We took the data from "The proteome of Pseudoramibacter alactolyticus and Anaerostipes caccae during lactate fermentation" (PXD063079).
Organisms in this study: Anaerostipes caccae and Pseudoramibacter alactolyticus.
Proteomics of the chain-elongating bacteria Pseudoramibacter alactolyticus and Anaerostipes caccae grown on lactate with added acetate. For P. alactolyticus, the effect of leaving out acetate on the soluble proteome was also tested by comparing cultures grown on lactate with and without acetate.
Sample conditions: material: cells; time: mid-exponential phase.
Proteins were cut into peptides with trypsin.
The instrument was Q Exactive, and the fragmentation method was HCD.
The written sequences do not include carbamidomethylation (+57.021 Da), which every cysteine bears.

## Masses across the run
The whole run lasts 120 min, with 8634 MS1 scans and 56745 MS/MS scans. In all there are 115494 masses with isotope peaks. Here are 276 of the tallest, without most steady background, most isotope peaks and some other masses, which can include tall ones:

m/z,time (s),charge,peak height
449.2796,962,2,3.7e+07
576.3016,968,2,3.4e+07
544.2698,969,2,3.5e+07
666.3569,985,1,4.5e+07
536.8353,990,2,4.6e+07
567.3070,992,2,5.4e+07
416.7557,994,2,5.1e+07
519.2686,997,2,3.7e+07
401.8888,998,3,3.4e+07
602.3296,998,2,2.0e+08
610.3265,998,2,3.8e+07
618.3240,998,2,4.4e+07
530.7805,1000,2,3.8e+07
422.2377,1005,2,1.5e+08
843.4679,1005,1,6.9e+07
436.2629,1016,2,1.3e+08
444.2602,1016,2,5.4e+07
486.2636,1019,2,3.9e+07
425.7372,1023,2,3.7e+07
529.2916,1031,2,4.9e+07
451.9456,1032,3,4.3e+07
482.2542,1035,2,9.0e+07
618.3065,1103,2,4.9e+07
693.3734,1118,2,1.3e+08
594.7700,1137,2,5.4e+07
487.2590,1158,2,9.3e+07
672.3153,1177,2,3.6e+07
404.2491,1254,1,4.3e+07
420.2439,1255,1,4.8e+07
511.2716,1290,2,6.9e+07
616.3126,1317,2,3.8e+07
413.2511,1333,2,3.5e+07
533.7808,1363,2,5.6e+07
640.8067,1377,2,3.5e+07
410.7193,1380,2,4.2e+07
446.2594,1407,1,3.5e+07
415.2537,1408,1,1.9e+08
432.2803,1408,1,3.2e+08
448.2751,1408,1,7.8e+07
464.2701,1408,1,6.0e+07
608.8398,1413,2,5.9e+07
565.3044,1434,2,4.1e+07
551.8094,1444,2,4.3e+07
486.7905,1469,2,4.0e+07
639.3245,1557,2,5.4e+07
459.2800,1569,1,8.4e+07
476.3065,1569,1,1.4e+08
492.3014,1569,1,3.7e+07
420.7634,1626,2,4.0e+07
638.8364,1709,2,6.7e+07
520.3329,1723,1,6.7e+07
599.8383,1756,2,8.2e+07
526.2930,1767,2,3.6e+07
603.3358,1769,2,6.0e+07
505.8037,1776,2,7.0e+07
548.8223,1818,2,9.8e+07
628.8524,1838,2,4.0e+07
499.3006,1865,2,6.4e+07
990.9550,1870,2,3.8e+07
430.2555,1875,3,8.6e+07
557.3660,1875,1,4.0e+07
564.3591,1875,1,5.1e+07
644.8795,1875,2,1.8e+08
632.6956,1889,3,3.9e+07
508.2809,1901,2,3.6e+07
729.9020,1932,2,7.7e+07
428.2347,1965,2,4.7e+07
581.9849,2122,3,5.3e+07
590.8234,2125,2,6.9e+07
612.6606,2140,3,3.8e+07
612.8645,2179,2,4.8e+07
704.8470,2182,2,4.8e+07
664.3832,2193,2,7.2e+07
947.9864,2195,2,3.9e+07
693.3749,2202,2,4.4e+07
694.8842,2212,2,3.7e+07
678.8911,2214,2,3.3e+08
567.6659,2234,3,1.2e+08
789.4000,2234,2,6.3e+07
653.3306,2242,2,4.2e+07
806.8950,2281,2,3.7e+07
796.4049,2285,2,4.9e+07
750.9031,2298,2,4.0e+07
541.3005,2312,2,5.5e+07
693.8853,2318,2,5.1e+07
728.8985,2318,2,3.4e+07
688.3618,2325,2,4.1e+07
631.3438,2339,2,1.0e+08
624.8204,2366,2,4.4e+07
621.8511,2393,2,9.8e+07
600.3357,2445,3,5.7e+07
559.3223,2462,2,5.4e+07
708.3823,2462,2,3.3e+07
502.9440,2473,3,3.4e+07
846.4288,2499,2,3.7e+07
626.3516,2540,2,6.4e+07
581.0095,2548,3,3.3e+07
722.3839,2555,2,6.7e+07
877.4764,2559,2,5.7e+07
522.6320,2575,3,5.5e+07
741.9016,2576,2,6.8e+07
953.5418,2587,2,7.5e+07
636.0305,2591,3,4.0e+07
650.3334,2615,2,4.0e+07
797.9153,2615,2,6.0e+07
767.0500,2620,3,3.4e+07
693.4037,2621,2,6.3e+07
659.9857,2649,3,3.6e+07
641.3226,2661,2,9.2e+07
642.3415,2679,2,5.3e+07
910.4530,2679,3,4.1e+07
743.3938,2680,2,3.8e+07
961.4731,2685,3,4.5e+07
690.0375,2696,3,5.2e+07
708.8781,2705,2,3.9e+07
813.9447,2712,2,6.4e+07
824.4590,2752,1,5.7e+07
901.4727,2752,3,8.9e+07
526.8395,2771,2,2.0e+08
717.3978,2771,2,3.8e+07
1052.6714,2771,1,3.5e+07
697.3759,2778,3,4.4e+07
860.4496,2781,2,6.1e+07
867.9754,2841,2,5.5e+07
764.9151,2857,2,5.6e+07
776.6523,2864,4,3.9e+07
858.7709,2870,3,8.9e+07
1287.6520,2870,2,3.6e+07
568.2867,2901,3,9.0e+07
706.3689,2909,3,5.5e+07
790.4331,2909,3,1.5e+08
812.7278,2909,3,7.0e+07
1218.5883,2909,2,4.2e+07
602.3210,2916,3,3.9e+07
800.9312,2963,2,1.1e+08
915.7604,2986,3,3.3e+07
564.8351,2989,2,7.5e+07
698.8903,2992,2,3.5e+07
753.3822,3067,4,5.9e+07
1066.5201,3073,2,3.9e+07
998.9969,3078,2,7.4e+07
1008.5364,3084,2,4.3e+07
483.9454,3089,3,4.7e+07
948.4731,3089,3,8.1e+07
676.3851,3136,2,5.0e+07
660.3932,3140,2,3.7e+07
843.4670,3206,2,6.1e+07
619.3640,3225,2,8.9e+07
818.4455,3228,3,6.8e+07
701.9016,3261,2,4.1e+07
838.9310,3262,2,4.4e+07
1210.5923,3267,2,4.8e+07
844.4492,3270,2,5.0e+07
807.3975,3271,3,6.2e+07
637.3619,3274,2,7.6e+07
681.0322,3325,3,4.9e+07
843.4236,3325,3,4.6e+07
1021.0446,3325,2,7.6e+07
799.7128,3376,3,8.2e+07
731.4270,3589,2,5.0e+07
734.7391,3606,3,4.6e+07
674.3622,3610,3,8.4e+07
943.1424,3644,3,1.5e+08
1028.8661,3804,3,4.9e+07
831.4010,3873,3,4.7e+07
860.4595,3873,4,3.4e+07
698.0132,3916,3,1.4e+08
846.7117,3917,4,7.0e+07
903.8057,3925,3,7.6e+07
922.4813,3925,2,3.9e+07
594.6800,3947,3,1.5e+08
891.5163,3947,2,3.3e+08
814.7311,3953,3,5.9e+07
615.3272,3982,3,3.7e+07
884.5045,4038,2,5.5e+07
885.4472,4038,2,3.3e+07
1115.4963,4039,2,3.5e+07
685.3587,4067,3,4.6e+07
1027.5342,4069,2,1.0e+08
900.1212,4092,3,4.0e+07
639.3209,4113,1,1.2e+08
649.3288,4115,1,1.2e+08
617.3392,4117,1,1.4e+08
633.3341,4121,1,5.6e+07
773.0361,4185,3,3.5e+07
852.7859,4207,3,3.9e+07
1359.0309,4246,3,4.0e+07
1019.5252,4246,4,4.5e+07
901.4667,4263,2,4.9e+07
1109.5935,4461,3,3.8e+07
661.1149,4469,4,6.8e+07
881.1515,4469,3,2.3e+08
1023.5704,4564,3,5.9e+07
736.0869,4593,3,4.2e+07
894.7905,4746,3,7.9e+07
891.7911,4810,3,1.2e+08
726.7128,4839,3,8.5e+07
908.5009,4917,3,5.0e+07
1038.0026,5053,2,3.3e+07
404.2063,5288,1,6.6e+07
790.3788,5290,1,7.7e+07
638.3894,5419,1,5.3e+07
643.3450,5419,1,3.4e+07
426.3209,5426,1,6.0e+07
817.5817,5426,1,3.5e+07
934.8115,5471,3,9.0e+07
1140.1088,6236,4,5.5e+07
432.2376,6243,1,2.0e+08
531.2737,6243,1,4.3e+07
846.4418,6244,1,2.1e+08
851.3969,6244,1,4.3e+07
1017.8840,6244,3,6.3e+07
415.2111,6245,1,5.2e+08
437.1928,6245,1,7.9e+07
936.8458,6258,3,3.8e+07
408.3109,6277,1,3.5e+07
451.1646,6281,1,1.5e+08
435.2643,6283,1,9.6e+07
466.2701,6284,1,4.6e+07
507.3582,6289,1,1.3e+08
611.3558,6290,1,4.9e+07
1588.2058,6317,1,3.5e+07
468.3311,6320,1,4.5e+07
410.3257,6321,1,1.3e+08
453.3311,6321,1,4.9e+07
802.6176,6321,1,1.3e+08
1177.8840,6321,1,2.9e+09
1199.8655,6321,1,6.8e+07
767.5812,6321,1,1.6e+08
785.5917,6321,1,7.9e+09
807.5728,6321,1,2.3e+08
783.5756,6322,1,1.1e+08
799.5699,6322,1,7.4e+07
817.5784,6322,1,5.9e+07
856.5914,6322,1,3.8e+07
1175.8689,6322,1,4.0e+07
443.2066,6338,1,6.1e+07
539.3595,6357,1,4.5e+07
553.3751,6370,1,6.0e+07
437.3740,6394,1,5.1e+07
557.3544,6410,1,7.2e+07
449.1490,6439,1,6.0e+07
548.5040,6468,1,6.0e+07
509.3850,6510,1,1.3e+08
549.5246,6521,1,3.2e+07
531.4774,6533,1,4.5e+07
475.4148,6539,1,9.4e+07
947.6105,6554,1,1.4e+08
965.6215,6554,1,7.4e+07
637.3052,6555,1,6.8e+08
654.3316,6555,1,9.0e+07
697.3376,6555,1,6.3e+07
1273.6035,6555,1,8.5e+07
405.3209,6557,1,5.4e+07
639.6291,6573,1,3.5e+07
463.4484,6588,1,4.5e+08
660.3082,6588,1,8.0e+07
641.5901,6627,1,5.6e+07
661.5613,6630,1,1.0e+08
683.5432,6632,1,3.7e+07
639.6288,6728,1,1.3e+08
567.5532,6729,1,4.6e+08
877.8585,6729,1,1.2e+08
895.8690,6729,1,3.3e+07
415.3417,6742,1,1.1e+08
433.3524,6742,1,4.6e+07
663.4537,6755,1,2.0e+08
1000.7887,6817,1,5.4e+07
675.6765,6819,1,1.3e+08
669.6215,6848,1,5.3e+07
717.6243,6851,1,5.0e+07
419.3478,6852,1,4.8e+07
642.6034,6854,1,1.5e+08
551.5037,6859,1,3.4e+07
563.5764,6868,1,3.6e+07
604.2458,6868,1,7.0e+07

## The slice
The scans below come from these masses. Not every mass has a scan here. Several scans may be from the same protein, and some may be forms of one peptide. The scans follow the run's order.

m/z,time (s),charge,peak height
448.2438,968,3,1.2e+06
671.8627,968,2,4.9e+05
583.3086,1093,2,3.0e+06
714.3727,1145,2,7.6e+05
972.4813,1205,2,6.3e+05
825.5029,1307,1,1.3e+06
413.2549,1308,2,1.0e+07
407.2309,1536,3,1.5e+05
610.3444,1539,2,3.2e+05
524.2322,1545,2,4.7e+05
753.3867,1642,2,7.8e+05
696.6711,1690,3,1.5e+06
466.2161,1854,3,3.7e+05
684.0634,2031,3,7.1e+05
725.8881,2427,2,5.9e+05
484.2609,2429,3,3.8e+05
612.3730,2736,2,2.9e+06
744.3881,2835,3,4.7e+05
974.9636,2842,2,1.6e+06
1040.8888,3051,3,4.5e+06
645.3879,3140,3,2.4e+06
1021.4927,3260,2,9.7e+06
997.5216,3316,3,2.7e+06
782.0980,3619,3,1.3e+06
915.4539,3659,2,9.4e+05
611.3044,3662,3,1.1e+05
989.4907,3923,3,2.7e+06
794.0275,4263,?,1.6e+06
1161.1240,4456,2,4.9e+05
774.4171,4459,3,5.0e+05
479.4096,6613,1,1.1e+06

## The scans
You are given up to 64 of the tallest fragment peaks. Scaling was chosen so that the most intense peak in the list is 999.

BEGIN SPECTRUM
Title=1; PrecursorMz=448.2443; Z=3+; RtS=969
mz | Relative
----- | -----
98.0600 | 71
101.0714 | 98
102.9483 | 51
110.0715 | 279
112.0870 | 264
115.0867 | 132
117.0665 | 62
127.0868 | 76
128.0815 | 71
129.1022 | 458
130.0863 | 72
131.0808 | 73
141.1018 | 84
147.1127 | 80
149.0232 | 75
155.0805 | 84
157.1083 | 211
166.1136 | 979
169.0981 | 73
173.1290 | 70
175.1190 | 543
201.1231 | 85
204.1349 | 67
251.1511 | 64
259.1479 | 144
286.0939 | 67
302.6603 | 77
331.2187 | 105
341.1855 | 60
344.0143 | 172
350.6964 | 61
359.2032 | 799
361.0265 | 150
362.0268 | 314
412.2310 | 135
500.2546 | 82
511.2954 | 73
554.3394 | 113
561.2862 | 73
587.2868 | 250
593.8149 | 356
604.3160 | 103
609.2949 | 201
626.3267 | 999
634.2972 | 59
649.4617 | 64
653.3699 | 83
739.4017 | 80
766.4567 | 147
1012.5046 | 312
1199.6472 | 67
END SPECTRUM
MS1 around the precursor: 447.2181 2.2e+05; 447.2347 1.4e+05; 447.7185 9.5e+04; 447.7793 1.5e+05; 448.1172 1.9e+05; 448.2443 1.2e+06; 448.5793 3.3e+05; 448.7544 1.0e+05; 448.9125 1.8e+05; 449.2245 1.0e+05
Suggested sequence: RPASVDISADRR
Probability: 0.99
Protein: Uncharacterized protein (HMP0721_1224, E6MGU1)
Annotation: 175.12 y1; 331.22 y2; 166.11 y2++; 259.15 y4++; 604.32 y5; 302.66 y5++; 359.20 y6++; 593.81 y11++; 412.23 b4; 511.30 b5; 626.33 b6; 739.40 b7; 1012.50 b10; 157.11 y1-H2O; 500.25 y4-NH3; 587.29 y5-NH3; 609.29 b6-NH3; 141.10 int. PA-CO; 169.10 int. PA; 173.13 int. IS-CO; 201.12 int. IS; 112.09 R-NH3 immonium

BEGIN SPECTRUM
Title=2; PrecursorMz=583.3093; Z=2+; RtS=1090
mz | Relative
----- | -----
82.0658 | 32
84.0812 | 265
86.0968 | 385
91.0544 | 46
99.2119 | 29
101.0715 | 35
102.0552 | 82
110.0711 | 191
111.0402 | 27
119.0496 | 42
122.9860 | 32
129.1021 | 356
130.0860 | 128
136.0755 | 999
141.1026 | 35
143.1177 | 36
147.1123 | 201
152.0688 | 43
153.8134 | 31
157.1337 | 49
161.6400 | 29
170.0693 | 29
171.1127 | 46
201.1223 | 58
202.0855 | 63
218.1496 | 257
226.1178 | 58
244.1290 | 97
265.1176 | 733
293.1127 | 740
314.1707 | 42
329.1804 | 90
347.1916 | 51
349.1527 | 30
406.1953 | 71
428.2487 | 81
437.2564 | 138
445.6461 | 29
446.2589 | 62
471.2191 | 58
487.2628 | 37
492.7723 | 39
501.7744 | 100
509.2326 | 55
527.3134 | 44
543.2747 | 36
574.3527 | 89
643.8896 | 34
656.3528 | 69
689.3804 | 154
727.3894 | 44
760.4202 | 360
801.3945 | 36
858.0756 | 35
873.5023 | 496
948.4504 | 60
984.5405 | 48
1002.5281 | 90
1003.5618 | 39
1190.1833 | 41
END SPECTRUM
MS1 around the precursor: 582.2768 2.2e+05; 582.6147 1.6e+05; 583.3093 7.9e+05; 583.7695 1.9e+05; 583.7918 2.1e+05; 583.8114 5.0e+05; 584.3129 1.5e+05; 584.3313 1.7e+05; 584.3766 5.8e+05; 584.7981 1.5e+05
Suggested sequence: YELADKVEAK
Probability: 0.99
Protein: Glyceraldehyde-3-phosphate dehydrogenase (gap, E6MEK7)
Annotation: 147.11 y1; 218.15 y2; 347.19 y3; 446.26 y4; 574.35 y5; 689.38 y6; 760.42 y7; 873.50 y8; 437.26 y8++; 501.77 y9++; 293.11 b2; 406.20 b3; 129.10 y1-H2O; 130.09 y1-NH3; 201.12 y2-NH3; 329.18 y3-H2O; 428.25 y4-H2O; 984.54 y9-H2O; 492.77 y9-H2O++; 265.12 a2; 244.13 int. DK; 314.17 int. ELA; 84.08 K-NH3 immonium; 86.10 L/I immonium; 102.06 E immonium; 136.08 Y immonium

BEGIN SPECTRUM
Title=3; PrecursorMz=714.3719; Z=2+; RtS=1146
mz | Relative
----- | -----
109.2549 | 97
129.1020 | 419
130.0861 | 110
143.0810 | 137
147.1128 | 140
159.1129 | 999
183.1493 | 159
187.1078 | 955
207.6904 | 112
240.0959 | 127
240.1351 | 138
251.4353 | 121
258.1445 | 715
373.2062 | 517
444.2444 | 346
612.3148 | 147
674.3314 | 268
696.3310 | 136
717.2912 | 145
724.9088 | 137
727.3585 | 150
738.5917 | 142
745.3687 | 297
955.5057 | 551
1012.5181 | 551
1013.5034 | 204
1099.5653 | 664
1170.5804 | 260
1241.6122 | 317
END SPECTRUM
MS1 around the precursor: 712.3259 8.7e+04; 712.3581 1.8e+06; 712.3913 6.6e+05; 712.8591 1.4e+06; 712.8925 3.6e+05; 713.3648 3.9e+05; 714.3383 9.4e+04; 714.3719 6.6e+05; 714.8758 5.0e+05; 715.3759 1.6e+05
Suggested sequence: SVAASGPIATEAPEK
Probability: 0.99
Protein: Uncharacterized protein (HMP0721_1224, E6MGU1)
Annotation: 147.11 y1; 373.21 y3; 444.24 y4; 674.33 y6; 745.37 y7; 955.51 y9; 1012.52 y10; 1099.57 y11; 1170.58 y12; 187.11 b2; 258.14 b3; 129.10 y1-H2O; 130.09 y1-NH3; 727.36 y7-H2O; 612.31 y13-H2O++; 240.14 b3-H2O; 159.11 a2; 143.08 int. AA

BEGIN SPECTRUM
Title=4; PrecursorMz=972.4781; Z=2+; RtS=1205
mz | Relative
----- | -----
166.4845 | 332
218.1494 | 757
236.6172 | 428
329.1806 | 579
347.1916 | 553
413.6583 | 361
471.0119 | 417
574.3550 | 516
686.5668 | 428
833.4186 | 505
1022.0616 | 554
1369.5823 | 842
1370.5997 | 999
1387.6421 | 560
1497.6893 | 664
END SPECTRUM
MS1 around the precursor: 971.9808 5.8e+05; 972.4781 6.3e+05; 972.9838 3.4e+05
Suggested sequence: YDSAQGRYELADKVEAK isolated at M+1
Probability: 0.75
Runners-up: YDSAQ[Deamidated]GRYELADKVEAK 0.10
The extra dalton could be deamidation or an isotope peak.
Protein: Glyceraldehyde-3-phosphate dehydrogenase (gap, E6MEK7)
Annotation for the first candidate: 218.15 y2; 347.19 y3; 574.36 y5; 1497.69 b13; 329.18 y3-H2O

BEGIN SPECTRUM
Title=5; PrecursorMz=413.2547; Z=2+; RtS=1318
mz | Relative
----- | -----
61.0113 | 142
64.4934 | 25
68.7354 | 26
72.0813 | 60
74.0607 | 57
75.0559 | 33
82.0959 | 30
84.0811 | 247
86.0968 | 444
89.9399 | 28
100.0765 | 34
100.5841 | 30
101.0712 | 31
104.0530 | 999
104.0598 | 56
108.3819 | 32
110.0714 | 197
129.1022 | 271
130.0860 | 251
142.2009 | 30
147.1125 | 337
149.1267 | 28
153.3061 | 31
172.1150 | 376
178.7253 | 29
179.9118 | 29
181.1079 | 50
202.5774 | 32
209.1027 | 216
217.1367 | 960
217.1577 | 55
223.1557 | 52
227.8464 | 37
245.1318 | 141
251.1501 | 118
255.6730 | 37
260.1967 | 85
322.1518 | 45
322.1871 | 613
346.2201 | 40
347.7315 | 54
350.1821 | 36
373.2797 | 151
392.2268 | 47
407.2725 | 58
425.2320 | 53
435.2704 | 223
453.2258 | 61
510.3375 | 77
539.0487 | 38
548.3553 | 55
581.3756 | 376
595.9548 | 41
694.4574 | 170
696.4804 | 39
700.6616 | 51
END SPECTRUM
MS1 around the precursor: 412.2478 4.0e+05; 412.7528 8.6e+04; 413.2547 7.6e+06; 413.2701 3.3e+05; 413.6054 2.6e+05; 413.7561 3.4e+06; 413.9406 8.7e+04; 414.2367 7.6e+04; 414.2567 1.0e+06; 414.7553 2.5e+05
Suggested sequence: MLAHLLK
Probability: 0.99
Protein: Glyceraldehyde-3-phosphate dehydrogenase (gap, E6MEK7)
Annotation: 147.11 y1; 260.20 y2; 373.28 y3; 510.34 y4; 255.67 y4++; 581.38 y5; 694.46 y6; 347.73 y6++; 245.13 b2; 453.23 b4; 129.10 y1-H2O; 130.09 y1-NH3; 217.14 a2; 425.23 a4; 181.11 int. AH-CO; 209.10 int. AH; 223.16 int. HL-CO; 251.15 int. HL; 322.19 int. LAH; 435.27 int. LAHL; 84.08 K-NH3 immonium; 86.10 L/I immonium; 104.05 M immonium; 110.07 H immonium

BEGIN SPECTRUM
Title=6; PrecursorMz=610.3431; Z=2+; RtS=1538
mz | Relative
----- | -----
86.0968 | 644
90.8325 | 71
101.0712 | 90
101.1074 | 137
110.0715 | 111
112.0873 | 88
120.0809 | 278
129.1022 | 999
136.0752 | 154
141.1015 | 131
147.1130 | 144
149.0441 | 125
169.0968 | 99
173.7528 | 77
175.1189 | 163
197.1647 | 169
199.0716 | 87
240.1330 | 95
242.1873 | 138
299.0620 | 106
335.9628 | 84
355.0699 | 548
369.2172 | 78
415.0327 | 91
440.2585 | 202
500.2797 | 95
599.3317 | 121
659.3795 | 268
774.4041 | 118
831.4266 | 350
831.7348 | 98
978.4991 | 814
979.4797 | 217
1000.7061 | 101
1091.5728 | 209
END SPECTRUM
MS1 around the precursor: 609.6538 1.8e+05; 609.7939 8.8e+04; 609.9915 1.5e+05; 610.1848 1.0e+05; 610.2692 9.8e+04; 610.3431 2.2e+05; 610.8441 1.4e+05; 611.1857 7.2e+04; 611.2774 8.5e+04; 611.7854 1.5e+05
Suggested sequence: KIFGN[Deamidated]GALTAAR
Probability: 0.98
Protein: 4-hydroxy-tetrahydrodipicolinate reductase (dapB, E6MK29)
Annotation: 175.12 y1; 659.38 y7; 774.40 y8; 831.43 y9; 978.50 y10; 1091.57 y11; 242.19 b2; 101.11 a1; 86.10 L/I immonium; 112.09 R-NH3 immonium; 120.08 F immonium

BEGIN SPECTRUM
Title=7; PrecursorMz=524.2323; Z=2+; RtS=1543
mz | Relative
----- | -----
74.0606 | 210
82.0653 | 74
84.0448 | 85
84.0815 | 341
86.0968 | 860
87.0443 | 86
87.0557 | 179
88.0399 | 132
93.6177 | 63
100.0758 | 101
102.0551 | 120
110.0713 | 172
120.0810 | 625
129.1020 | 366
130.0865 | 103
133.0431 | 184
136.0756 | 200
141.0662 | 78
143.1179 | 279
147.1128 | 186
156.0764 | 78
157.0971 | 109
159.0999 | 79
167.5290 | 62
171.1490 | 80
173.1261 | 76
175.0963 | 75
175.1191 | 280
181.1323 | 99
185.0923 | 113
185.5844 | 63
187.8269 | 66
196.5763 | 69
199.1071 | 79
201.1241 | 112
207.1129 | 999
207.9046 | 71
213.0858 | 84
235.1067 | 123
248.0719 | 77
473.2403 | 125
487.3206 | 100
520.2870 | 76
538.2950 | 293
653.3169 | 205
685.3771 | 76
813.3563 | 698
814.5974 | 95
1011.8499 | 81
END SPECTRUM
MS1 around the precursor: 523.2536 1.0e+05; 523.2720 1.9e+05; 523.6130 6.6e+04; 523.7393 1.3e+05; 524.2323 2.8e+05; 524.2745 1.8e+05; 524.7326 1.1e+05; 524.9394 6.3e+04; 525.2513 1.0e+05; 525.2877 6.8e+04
Suggested sequence: SFCDSLYR
Probability: 0.95
Protein: Uncharacterized protein (HMP0721_1224, E6MGU1)
Annotation: 175.12 y1; 538.30 y4; 653.32 y5; 813.36 y6; 235.11 b2; 520.29 y4-H2O; 207.11 a2; 173.13 int. SL-CO; 201.12 int. SL; 86.10 L/I immonium; 88.04 D immonium; 120.08 F immonium; 133.04 C(cam) immonium; 136.08 Y immonium

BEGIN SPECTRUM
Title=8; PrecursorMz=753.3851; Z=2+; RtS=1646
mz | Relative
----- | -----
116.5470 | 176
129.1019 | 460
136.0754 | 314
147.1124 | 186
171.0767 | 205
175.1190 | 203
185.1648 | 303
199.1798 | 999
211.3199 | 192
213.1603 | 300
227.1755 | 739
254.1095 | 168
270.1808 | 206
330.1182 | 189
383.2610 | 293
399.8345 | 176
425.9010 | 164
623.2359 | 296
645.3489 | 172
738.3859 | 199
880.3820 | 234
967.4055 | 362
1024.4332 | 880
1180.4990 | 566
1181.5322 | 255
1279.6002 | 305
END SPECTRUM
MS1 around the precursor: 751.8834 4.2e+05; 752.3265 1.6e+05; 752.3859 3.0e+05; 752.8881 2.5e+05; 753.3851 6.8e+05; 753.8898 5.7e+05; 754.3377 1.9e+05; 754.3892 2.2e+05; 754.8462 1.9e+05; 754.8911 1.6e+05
Suggested sequence: LIVGVGSGSINDSCK
Probability: 0.99
Protein: 3-dehydroquinate synthase (HMP0721_1685, E6MHY0)
Annotation: 147.11 y1; 623.24 y5; 880.38 y8; 967.41 y9; 1024.43 y10; 1279.60 y13; 227.18 b2; 383.26 b4; 129.10 y1-H2O; 199.18 a2; 185.16 int. IV-CO; 213.16 int. IV; 270.18 int. IVG

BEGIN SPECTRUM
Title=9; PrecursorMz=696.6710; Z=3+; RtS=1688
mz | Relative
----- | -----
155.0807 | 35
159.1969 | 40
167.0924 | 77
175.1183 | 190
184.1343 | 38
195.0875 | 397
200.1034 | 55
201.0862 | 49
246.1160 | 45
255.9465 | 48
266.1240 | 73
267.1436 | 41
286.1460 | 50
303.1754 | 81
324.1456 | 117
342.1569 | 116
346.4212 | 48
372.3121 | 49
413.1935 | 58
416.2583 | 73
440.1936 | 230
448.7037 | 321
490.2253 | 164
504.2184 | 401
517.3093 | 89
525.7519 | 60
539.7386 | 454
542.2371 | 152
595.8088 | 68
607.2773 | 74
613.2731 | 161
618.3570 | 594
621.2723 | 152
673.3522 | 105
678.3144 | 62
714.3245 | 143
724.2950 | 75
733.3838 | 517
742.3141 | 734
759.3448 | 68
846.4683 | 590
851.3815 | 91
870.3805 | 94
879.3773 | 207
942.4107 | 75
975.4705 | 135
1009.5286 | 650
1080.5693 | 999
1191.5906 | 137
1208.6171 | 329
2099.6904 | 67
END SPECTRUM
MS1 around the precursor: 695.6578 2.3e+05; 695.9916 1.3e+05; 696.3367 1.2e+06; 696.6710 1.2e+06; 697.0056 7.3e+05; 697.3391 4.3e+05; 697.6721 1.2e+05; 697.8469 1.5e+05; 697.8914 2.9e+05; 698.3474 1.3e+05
Suggested sequence: unknown

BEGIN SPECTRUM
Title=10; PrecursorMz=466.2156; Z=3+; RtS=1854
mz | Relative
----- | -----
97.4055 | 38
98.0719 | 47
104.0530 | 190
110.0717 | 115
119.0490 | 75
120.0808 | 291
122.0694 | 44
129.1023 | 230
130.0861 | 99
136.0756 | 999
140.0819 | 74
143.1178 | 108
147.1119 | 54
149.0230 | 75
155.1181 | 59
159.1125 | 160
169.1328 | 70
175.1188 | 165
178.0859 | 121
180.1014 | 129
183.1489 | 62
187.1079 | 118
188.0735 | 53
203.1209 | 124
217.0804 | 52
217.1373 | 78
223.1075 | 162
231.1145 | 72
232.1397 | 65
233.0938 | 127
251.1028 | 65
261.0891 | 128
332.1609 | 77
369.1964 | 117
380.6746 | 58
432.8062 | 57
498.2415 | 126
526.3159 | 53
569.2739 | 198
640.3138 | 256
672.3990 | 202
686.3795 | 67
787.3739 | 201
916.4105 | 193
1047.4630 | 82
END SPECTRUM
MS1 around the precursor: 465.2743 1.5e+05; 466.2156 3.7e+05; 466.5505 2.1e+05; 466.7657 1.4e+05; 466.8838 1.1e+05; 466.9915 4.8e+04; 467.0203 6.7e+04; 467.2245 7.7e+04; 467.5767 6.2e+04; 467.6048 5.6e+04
Suggested sequence: YSVMEFAAEHGR
Probability: 0.99
Protein: 3-dehydroquinate synthase (HMP0721_1685, E6MHY0)
Annotation: 175.12 y1; 232.14 y2; 369.20 y3; 498.24 y4; 569.27 y5; 640.31 y6; 787.37 y7; 916.41 y8; 1047.46 y9; 251.10 b2; 233.09 b2-H2O; 332.16 b3-H2O; 223.11 a2; 159.11 int. SV-CO; 187.11 int. SV; 203.12 int. VM-CO; 231.11 int. VM; 261.09 int. ME; 104.05 M immonium; 110.07 H immonium; 120.08 F immonium; 136.08 Y immonium

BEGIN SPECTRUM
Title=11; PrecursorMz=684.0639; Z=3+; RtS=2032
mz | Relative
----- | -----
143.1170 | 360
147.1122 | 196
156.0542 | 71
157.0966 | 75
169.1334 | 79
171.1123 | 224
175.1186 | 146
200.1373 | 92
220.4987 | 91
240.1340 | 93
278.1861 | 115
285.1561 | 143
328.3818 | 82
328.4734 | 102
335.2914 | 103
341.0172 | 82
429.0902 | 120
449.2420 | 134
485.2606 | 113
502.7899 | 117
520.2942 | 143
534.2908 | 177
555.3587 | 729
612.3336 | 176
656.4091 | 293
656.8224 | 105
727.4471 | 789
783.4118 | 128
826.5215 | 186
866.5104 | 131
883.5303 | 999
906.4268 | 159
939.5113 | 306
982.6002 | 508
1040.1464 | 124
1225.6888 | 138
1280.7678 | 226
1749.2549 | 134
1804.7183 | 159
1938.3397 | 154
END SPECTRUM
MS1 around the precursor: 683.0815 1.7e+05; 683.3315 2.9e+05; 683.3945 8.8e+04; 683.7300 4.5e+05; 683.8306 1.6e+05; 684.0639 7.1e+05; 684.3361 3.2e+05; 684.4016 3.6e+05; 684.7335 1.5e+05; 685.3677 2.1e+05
Suggested sequence: GLNPIHHGLQVGVATPVIAR isolated at M+1
Probability: 0.99
Protein: 3-dehydroquinate synthase (HMP0721_1685, E6MHY0)
Annotation: 175.12 y1; 555.36 y5; 278.19 y5++; 656.41 y6; 727.45 y7; 826.52 y8; 883.53 y9; 982.60 y10; 1280.77 y13; 171.11 b2; 285.16 b3; 939.51 b9; 534.29 b10++; 612.33 b12++; 866.51 y9-NH3; 143.12 a2; 157.10 int. VG; 485.26 int. PIHH

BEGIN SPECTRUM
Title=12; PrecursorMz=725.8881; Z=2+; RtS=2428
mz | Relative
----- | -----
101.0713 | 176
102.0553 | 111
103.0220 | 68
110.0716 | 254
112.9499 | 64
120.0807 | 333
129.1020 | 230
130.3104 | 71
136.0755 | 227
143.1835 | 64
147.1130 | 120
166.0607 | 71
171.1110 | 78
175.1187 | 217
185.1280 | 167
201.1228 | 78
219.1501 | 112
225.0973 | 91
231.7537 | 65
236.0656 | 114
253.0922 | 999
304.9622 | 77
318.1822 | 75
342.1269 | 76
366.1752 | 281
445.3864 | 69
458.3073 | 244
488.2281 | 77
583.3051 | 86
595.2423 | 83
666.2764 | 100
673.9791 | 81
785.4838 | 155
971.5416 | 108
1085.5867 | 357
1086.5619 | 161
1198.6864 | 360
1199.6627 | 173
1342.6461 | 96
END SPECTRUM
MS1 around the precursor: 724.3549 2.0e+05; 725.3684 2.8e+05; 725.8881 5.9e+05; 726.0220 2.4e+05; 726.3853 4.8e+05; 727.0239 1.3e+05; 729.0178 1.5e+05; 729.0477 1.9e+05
Suggested sequence: DHLNDAIVDGLIR
Probability: 0.99
Protein: Uncharacterized protein (HMP0721_1224, E6MGU1)
Annotation: 175.12 y1; 458.31 y4; 785.48 y7; 971.54 y9; 1085.59 y10; 1198.69 y11; 253.09 b2; 366.18 b3; 595.24 b5; 666.28 b6; 488.23 b9-H2O++; 225.10 a2; 171.11 int. GL; 185.13 int. AI; 110.07 H immonium

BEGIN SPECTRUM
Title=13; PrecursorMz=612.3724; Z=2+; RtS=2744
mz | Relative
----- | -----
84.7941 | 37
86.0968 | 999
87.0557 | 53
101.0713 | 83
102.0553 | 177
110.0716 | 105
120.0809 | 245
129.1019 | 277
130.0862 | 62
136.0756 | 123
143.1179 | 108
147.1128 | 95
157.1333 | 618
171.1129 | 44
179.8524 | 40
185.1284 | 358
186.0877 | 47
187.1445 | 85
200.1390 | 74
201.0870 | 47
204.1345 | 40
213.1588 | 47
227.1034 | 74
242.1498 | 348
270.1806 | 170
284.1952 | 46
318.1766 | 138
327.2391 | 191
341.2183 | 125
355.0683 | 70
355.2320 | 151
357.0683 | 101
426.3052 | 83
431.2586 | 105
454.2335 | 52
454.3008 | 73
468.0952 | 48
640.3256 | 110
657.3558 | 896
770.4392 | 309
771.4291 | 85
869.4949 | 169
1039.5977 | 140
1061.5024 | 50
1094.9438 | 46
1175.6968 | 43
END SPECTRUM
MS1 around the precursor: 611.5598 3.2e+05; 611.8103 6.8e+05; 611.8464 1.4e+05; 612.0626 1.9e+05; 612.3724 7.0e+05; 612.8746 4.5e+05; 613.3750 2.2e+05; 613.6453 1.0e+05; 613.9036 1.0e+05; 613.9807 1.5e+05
Suggested sequence: AIGLVIPELNGK
Probability: 0.99
Protein: Glyceraldehyde-3-phosphate dehydrogenase (gap, E6MEK7)
Annotation: 147.11 y1; 204.13 y2; 318.18 y3; 431.26 y4; 657.36 y6; 770.44 y7; 185.13 b2; 242.15 b3; 355.23 b4; 454.30 b5; 129.10 y1-H2O; 130.09 y1-NH3; 640.33 y6-NH3; 157.13 a2; 327.24 a4; 426.31 a5; 143.12 int. IG-CO; 171.11 int. IG; 213.16 int. LV; 227.10 int. PE; 270.18 int. GLV; 284.20 int. IGL; 86.10 L/I immonium; 87.06 N immonium; 102.06 E immonium

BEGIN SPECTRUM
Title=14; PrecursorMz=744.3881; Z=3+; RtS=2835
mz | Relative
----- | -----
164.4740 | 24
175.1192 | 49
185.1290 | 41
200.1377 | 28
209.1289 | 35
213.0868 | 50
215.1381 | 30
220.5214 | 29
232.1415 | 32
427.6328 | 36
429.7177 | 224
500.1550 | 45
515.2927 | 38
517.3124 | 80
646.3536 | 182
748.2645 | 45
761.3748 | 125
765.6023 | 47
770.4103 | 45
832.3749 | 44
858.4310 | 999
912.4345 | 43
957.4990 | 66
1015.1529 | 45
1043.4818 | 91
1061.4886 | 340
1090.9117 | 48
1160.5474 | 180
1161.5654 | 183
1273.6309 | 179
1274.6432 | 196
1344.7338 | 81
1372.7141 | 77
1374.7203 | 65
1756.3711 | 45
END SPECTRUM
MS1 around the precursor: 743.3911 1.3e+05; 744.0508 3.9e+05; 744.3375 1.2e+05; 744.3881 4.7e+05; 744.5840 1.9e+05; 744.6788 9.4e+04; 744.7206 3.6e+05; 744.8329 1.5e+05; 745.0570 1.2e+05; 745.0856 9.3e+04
Suggested sequence: ELLFDRGDDVLVPDESVVGR isolated at M+1
Probability: 0.90
Protein: 3-dehydroquinate synthase (HMP0721_1685, E6MHY0)
Annotation: 175.12 y1; 232.14 y2; 517.31 y5; 646.35 y6; 761.37 y7; 858.43 y8; 429.72 y8++; 957.50 y9; 1061.49 b9; 1160.55 b10; 1273.63 b11; 1372.71 b12; 1043.48 b9-H2O; 215.14 a2; 213.09 int. PD; 1274.64 b11 M+1

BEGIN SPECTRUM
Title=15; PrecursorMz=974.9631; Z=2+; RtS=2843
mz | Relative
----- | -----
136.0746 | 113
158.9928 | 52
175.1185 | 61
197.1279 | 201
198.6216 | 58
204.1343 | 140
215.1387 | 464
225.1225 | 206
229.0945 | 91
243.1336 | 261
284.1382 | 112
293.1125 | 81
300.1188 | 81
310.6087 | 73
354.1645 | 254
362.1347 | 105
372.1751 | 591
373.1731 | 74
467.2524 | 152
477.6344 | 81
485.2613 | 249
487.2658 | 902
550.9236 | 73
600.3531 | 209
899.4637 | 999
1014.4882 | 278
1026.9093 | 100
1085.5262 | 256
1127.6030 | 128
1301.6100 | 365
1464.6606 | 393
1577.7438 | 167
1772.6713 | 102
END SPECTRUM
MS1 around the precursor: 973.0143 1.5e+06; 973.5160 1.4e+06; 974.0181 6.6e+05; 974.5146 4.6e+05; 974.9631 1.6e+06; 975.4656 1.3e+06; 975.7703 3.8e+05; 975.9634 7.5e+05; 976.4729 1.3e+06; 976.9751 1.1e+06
Suggested sequence: EIEIYSEADPSDLPWGK
Probability: 0.99
Protein: Glyceraldehyde-3-phosphate dehydrogenase (gap, E6MEK7)
Annotation: 204.13 y2; 487.27 y4; 600.35 y5; 899.46 y8; 1014.49 y9; 1085.53 y10; 1301.61 y12; 1464.66 y13; 1577.74 y14; 243.13 b2; 372.18 b3; 485.26 b4; 225.12 b2-H2O; 354.16 b3-H2O; 467.25 b4-H2O; 215.14 a2; 284.14 int. PW; 300.12 int. DPS; 136.07 Y immonium

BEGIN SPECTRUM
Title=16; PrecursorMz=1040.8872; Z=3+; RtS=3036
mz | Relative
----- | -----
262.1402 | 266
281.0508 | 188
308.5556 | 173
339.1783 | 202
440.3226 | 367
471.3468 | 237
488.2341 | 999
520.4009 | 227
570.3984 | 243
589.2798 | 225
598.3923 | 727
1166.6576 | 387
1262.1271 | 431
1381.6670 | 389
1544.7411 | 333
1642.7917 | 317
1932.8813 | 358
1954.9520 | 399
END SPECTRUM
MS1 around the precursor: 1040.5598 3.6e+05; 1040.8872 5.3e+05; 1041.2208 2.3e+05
Suggested sequence: KVVISAPAGNDLPTIVYN[Deamidated]VNHDVLTPEDK isolated at M+1
Probability: 0.25
Runners-up: KVVISAPAGNDLPTIVYNVNHDVLTPEDK isolated at M+2 0.25; KVVISAPAGNDLPTIVYNVN[Deamidated]HDVLTPEDK isolated at M+1 0.20; KVVISAPAGN[Deamidated]DLPTIVYNVNHDVLTPEDK isolated at M+1 0.20
The extra dalton could be deamidation or an isotope peak.
Protein: Glyceraldehyde-3-phosphate dehydrogenase (gap, E6MEK7)
Annotation for the first candidate: 262.14 y2; 488.23 y4; 589.28 y5; 1381.67 y12; 1544.74 y13; 1954.95 y17; 440.32 b4; 598.39 b6; 570.40 a6

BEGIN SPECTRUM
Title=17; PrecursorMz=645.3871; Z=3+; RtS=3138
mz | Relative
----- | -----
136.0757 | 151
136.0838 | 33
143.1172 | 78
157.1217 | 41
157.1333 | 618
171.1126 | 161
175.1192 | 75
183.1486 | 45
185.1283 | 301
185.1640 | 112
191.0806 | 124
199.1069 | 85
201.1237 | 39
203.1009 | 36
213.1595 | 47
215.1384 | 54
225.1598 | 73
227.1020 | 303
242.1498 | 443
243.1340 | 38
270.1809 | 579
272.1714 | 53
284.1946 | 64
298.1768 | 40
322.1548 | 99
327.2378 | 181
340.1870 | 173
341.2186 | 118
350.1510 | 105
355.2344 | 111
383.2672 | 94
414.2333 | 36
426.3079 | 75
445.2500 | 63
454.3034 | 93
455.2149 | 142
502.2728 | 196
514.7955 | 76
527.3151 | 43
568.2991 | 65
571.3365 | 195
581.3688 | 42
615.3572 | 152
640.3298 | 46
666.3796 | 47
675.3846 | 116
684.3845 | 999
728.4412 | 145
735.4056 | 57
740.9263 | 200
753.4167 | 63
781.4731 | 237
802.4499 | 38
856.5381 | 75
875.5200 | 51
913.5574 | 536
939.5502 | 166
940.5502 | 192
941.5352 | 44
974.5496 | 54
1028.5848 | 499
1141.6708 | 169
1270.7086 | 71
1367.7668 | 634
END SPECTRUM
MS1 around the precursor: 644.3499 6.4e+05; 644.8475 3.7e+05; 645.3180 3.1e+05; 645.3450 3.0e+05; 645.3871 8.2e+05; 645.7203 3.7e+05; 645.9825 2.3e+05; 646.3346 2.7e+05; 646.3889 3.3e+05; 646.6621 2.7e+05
Compared with scan 13, this peptide measures about 710.41 Da heavier. The peaks in common include scan 13's b2, b3, b4 and b5. Shifted by that mass: scan 13's y3 to 1028.58 (y10 here), y4 to 1141.67 (y11 here), y6 to 1367.77 (y13 here).
Suggested sequence: AIGLVIPELN[Deamidated]GKLIGAAQR
Probability: 0.99
Protein: Glyceraldehyde-3-phosphate dehydrogenase (gap, E6MEK7)
Annotation: 175.12 y1; 445.25 y4; 502.27 y5; 615.36 y6; 728.44 y7; 856.54 y8; 913.56 y9; 1028.58 y10; 514.80 y10++; 1141.67 y11; 571.34 y11++; 1270.71 y12; 1367.77 y13; 684.38 y13++; 740.93 y14++; 875.52 y17++; 185.13 b2; 242.15 b3; 355.23 b4; 454.30 b5; 675.38 y13-H2O++; 157.13 a2; 327.24 a4; 426.31 a5; 143.12 int. IG-CO; 171.11 int. IG; 185.16 int. LV-CO; 199.11 int. PE-CO; 213.16 int. LV; 215.14 int. EL-CO; 227.10 int. PE; 243.13 int. EL; 270.18 int. GLV; 284.19 int. IGL; 340.19 int. IPE; 383.27 int. IGLV; 414.23 int. LN[Deamidated]GK; 455.21 int. PELN[Deamidated]; 640.33 int. PELN[Deamidated]GK

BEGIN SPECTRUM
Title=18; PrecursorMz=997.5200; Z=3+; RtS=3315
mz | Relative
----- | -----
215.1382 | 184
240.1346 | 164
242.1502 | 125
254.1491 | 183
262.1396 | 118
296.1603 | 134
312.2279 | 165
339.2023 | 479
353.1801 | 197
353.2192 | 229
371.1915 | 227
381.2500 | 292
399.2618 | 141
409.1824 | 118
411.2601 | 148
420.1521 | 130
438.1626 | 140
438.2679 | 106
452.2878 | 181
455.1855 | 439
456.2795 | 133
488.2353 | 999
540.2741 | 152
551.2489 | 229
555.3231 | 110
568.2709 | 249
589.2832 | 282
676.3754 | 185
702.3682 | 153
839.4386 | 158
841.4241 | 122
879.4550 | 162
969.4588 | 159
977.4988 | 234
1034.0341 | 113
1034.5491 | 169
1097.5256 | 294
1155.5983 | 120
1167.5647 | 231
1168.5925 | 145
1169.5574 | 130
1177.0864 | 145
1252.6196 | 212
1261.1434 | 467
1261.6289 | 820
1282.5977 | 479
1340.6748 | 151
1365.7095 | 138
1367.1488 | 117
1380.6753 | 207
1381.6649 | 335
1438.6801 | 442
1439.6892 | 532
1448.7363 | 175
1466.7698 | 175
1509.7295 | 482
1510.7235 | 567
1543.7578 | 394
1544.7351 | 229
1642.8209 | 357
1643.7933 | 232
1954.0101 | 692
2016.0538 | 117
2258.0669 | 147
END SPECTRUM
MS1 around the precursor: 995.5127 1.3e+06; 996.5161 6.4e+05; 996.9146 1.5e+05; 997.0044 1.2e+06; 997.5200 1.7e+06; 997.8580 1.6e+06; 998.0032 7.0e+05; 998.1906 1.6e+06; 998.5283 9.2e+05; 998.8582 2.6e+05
Suggested sequence: VVISAPAGNDLPTIVYNVNHDVLTPEDK
Probability: 0.99
Protein: Glyceraldehyde-3-phosphate dehydrogenase (gap, E6MEK7)
Annotation: 262.14 y2; 488.24 y4; 589.28 y5; 702.37 y6; 1167.56 y10; 1380.68 y12; 1642.82 y14; 977.50 y17++; 1034.03 y18++; 1177.09 y21++; 1261.14 y23++; 312.23 b3; 399.26 b4; 1252.62 y23-NH3++; 381.25 b4-H2O; 452.29 b5-H2O; 240.13 int. APA; 411.26 int. PTIV; 455.19 int. PAGND; 568.27 int. PAGNDL

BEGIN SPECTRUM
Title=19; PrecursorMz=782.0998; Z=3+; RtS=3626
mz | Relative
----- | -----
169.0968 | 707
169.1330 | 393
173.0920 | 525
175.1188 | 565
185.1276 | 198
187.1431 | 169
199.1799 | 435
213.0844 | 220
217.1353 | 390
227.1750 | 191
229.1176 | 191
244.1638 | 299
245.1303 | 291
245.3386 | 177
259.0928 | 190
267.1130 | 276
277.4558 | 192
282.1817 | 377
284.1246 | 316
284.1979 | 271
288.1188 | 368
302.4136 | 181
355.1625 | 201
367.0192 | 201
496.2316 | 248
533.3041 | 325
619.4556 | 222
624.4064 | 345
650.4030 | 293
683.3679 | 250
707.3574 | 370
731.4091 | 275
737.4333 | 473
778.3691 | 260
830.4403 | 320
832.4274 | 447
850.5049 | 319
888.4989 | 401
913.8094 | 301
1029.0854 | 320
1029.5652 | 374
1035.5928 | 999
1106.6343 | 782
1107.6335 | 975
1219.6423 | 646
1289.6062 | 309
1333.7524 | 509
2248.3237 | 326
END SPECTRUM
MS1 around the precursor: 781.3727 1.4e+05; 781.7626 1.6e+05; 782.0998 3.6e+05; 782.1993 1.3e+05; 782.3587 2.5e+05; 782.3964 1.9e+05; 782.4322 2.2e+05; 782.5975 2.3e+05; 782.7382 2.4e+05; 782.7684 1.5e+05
Suggested sequence: TADPAILEAGANLAGQLSFVTKR isolated at M+1
Probability: 0.90
Protein: Uncharacterized protein (HMP0721_1224, E6MGU1)
Annotation: 175.12 y1; 650.40 y5; 737.43 y6; 850.50 y7; 1035.59 y9; 1106.63 y10; 1333.75 y12; 731.41 y14++; 173.09 b2; 288.12 b3; 1219.64 b13-H2O; 282.18 int. PAI; 284.12 int. ADP; 355.16 int. ADPA; 1107.63 y10 M+1

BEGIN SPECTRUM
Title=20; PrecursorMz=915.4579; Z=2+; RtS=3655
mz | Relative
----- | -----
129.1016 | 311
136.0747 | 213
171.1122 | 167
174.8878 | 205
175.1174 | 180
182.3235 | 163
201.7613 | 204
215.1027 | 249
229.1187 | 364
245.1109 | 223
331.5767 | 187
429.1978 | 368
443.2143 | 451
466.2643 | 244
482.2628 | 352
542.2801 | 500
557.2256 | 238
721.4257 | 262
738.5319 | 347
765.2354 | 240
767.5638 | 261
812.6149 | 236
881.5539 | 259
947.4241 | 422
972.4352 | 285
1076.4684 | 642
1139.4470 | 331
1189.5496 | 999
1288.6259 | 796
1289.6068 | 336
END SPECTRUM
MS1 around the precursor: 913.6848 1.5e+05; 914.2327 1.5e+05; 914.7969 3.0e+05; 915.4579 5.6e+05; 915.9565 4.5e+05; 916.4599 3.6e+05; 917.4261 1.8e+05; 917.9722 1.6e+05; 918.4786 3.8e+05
Suggested sequence: LDVDVVLECTGFFTSK
Probability: 0.90
Protein: Glyceraldehyde-3-phosphate dehydrogenase (gap, E6MEK7)
Annotation: 482.26 y4; 947.42 y8; 1076.47 y9; 1189.55 y10; 1288.63 y11; 229.12 b2; 443.21 b4; 542.28 b5; 129.10 y1-H2O; 215.10 int. DV; 429.20 int. DVDV

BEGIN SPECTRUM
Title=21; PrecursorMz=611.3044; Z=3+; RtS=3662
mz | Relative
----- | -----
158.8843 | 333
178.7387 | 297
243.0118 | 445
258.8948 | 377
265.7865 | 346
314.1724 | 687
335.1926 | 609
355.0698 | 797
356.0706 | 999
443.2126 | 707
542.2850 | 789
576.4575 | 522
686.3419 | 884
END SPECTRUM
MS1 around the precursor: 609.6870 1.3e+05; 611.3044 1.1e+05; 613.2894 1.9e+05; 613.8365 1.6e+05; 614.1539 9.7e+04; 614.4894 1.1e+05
Suggested sequence: LDVDVVLECTGFFTSK isolated at M+2
Probability: 0.75
Runners-up: another sequence or form 0.25
Protein: Glyceraldehyde-3-phosphate dehydrogenase (gap, E6MEK7), if the peptide is right
Annotation: 335.19 y3; 686.34 y6; 443.21 b4; 542.29 b5; 314.17 int. VDV

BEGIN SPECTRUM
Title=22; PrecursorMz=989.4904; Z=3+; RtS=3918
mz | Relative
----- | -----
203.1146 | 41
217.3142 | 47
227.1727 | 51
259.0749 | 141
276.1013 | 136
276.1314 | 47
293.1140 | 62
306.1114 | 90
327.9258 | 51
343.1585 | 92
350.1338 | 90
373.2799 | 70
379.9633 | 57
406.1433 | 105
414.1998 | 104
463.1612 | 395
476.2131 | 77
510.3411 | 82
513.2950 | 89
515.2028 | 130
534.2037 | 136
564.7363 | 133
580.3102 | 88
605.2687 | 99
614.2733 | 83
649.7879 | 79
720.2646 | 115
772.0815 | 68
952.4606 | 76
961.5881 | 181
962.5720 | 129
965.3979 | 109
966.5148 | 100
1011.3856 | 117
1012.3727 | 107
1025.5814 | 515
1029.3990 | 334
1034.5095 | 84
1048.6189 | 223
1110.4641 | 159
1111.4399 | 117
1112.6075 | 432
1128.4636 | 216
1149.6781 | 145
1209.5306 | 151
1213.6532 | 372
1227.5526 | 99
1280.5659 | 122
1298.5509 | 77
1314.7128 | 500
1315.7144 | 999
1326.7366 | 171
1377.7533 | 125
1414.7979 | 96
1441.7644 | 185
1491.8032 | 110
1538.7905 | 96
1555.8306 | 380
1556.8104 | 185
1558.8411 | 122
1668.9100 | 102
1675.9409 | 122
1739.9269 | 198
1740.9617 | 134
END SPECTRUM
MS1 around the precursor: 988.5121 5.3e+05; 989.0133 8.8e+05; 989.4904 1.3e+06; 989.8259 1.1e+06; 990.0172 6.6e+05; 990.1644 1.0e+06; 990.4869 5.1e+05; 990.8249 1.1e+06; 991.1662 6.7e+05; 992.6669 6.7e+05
Suggested sequence: QM[Oxidation]FGAEGYEVVAINDLTSPSM[Oxidation]LAHLLK
Probability: 0.99
Protein: Glyceraldehyde-3-phosphate dehydrogenase (gap, E6MEK7)
Annotation: 373.28 y3; 510.34 y4; 1025.58 y9; 513.30 y9++; 1112.61 y10; 1213.65 y11; 1326.74 y12; 1441.76 y13; 1555.83 y14; 1668.91 y15; 1739.93 y16; 276.10 b2; 1029.40 b9; 1128.46 b10; 1227.55 b11; 1298.55 b12; 961.59 y9-CH4SO; 1048.62 y10-CH4SO; 1538.79 y14-NH3; 1675.94 y16-CH4SO; 259.07 b2-NH3; 406.14 b3-NH3; 463.16 b4-NH3; 534.20 b5-NH3; 720.26 b7-NH3; 965.40 b9-CH4SO; 1011.39 b9-H2O; 1012.37 b9-NH3; 1110.46 b10-H2O; 1111.44 b10-NH3; 1209.53 b11-H2O; 1280.57 b12-H2O; 276.13 int. FGA; 293.11 int. YE; 343.16 int. IND; 350.13 int. EGY; 414.20 int. AIND

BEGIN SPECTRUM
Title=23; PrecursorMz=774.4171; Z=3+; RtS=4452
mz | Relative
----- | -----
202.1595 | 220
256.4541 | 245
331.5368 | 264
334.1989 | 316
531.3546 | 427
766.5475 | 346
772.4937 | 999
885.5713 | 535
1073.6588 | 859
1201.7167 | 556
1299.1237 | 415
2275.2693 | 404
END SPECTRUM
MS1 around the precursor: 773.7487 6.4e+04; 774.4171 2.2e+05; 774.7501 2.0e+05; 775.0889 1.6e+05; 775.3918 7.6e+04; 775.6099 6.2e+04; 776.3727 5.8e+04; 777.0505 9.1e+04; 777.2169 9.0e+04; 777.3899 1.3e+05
Suggested sequence: SNNDLSVNYLQSTLLQTLGLK
Probability: 0.90
Protein: Arylsulfatase (HMP0721_0862, E6MFV1)
Annotation: 531.35 y5; 772.49 y7; 885.57 y8; 1073.66 y10; 1201.72 y11

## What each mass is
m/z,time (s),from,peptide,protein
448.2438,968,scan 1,RPASVDISADRR,Uncharacterized protein (E6MGU1)
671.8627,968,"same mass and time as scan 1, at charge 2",RPASVDISADRR,Uncharacterized protein (E6MGU1)
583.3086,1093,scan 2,YELADKVEAK,gap
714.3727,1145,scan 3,SVAASGPIATEAPEK,Uncharacterized protein (E6MGU1)
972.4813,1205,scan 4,YDSAQGRYELADKVEAK isolated at M+1 (uncertain),gap
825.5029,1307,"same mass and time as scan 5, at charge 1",MLAHLLK,gap
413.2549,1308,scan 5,MLAHLLK,gap
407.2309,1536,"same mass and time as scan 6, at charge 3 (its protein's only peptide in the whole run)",KIFGN[Deamidated]GALTAAR,dapB (rests on one peptide)
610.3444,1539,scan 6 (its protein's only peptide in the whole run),KIFGN[Deamidated]GALTAAR,dapB (rests on one peptide)
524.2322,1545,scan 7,SFCDSLYR,Uncharacterized protein (E6MGU1)
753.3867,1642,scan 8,LIVGVGSGSINDSCK,3-dehydroquinate synthase (E6MHY0)
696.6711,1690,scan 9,unknown,-
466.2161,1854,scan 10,YSVMEFAAEHGR,3-dehydroquinate synthase (E6MHY0)
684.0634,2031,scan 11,GLNPIHHGLQVGVATPVIAR isolated at M+1,3-dehydroquinate synthase (E6MHY0)
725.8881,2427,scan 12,DHLNDAIVDGLIR,Uncharacterized protein (E6MGU1)
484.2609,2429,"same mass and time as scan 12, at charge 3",DHLNDAIVDGLIR,Uncharacterized protein (E6MGU1)
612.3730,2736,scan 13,AIGLVIPELNGK,gap
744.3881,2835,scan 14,ELLFDRGDDVLVPDESVVGR isolated at M+1,3-dehydroquinate synthase (E6MHY0)
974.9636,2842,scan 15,EIEIYSEADPSDLPWGK,gap
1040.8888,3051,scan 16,KVVISAPAGNDLPTIVYN[Deamidated]VNHDVLTPEDK isolated at M+1 (uncertain),gap
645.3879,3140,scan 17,AIGLVIPELN[Deamidated]GKLIGAAQR,gap
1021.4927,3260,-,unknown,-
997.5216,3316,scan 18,VVISAPAGNDLPTIVYNVNHDVLTPEDK,gap
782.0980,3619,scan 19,TADPAILEAGANLAGQLSFVTKR isolated at M+1,Uncharacterized protein (E6MGU1)
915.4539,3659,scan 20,LDVDVVLECTGFFTSK,gap
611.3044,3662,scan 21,LDVDVVLECTGFFTSK isolated at M+2 (uncertain),"gap, if the peptide is right"
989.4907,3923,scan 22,QM[Oxidation]FGAEGYEVVAINDLTSPSM[Oxidation]LAHLLK,gap
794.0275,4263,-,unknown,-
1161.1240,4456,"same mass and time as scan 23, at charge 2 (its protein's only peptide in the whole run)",SNNDLSVNYLQSTLLQTLGLK,Arylsulfatase (E6MFV1) (rests on one peptide)
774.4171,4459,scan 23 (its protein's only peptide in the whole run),SNNDLSVNYLQSTLLQTLGLK,Arylsulfatase (E6MFV1) (rests on one peptide)
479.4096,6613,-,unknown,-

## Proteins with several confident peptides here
- Scans 1, 3, 7, 12 and 19: 5 peptides of Uncharacterized protein (HMP0721_1224, E6MGU1). These scans cover residues 403-417, 455-462, 467-502 and 518-529 of its 580 residues.
- Scans 2, 4, 5, 13, 15, 16, 17, 18, 20 and 22: 10 peptides of Glyceraldehyde-3-phosphate dehydrogenase (gap, E6MEK7). These scans cover residues 20-63, 73-105, 118-146 and 218-236 of its 337 residues. Scan 21 may belong here too.
- Scans 8, 10, 11 and 14: 4 peptides of 3-dehydroquinate synthase (HMP0721_1685, E6MHY0). These scans cover residues 83-102, 117-131, 292-311 and 371-382 of its 396 residues.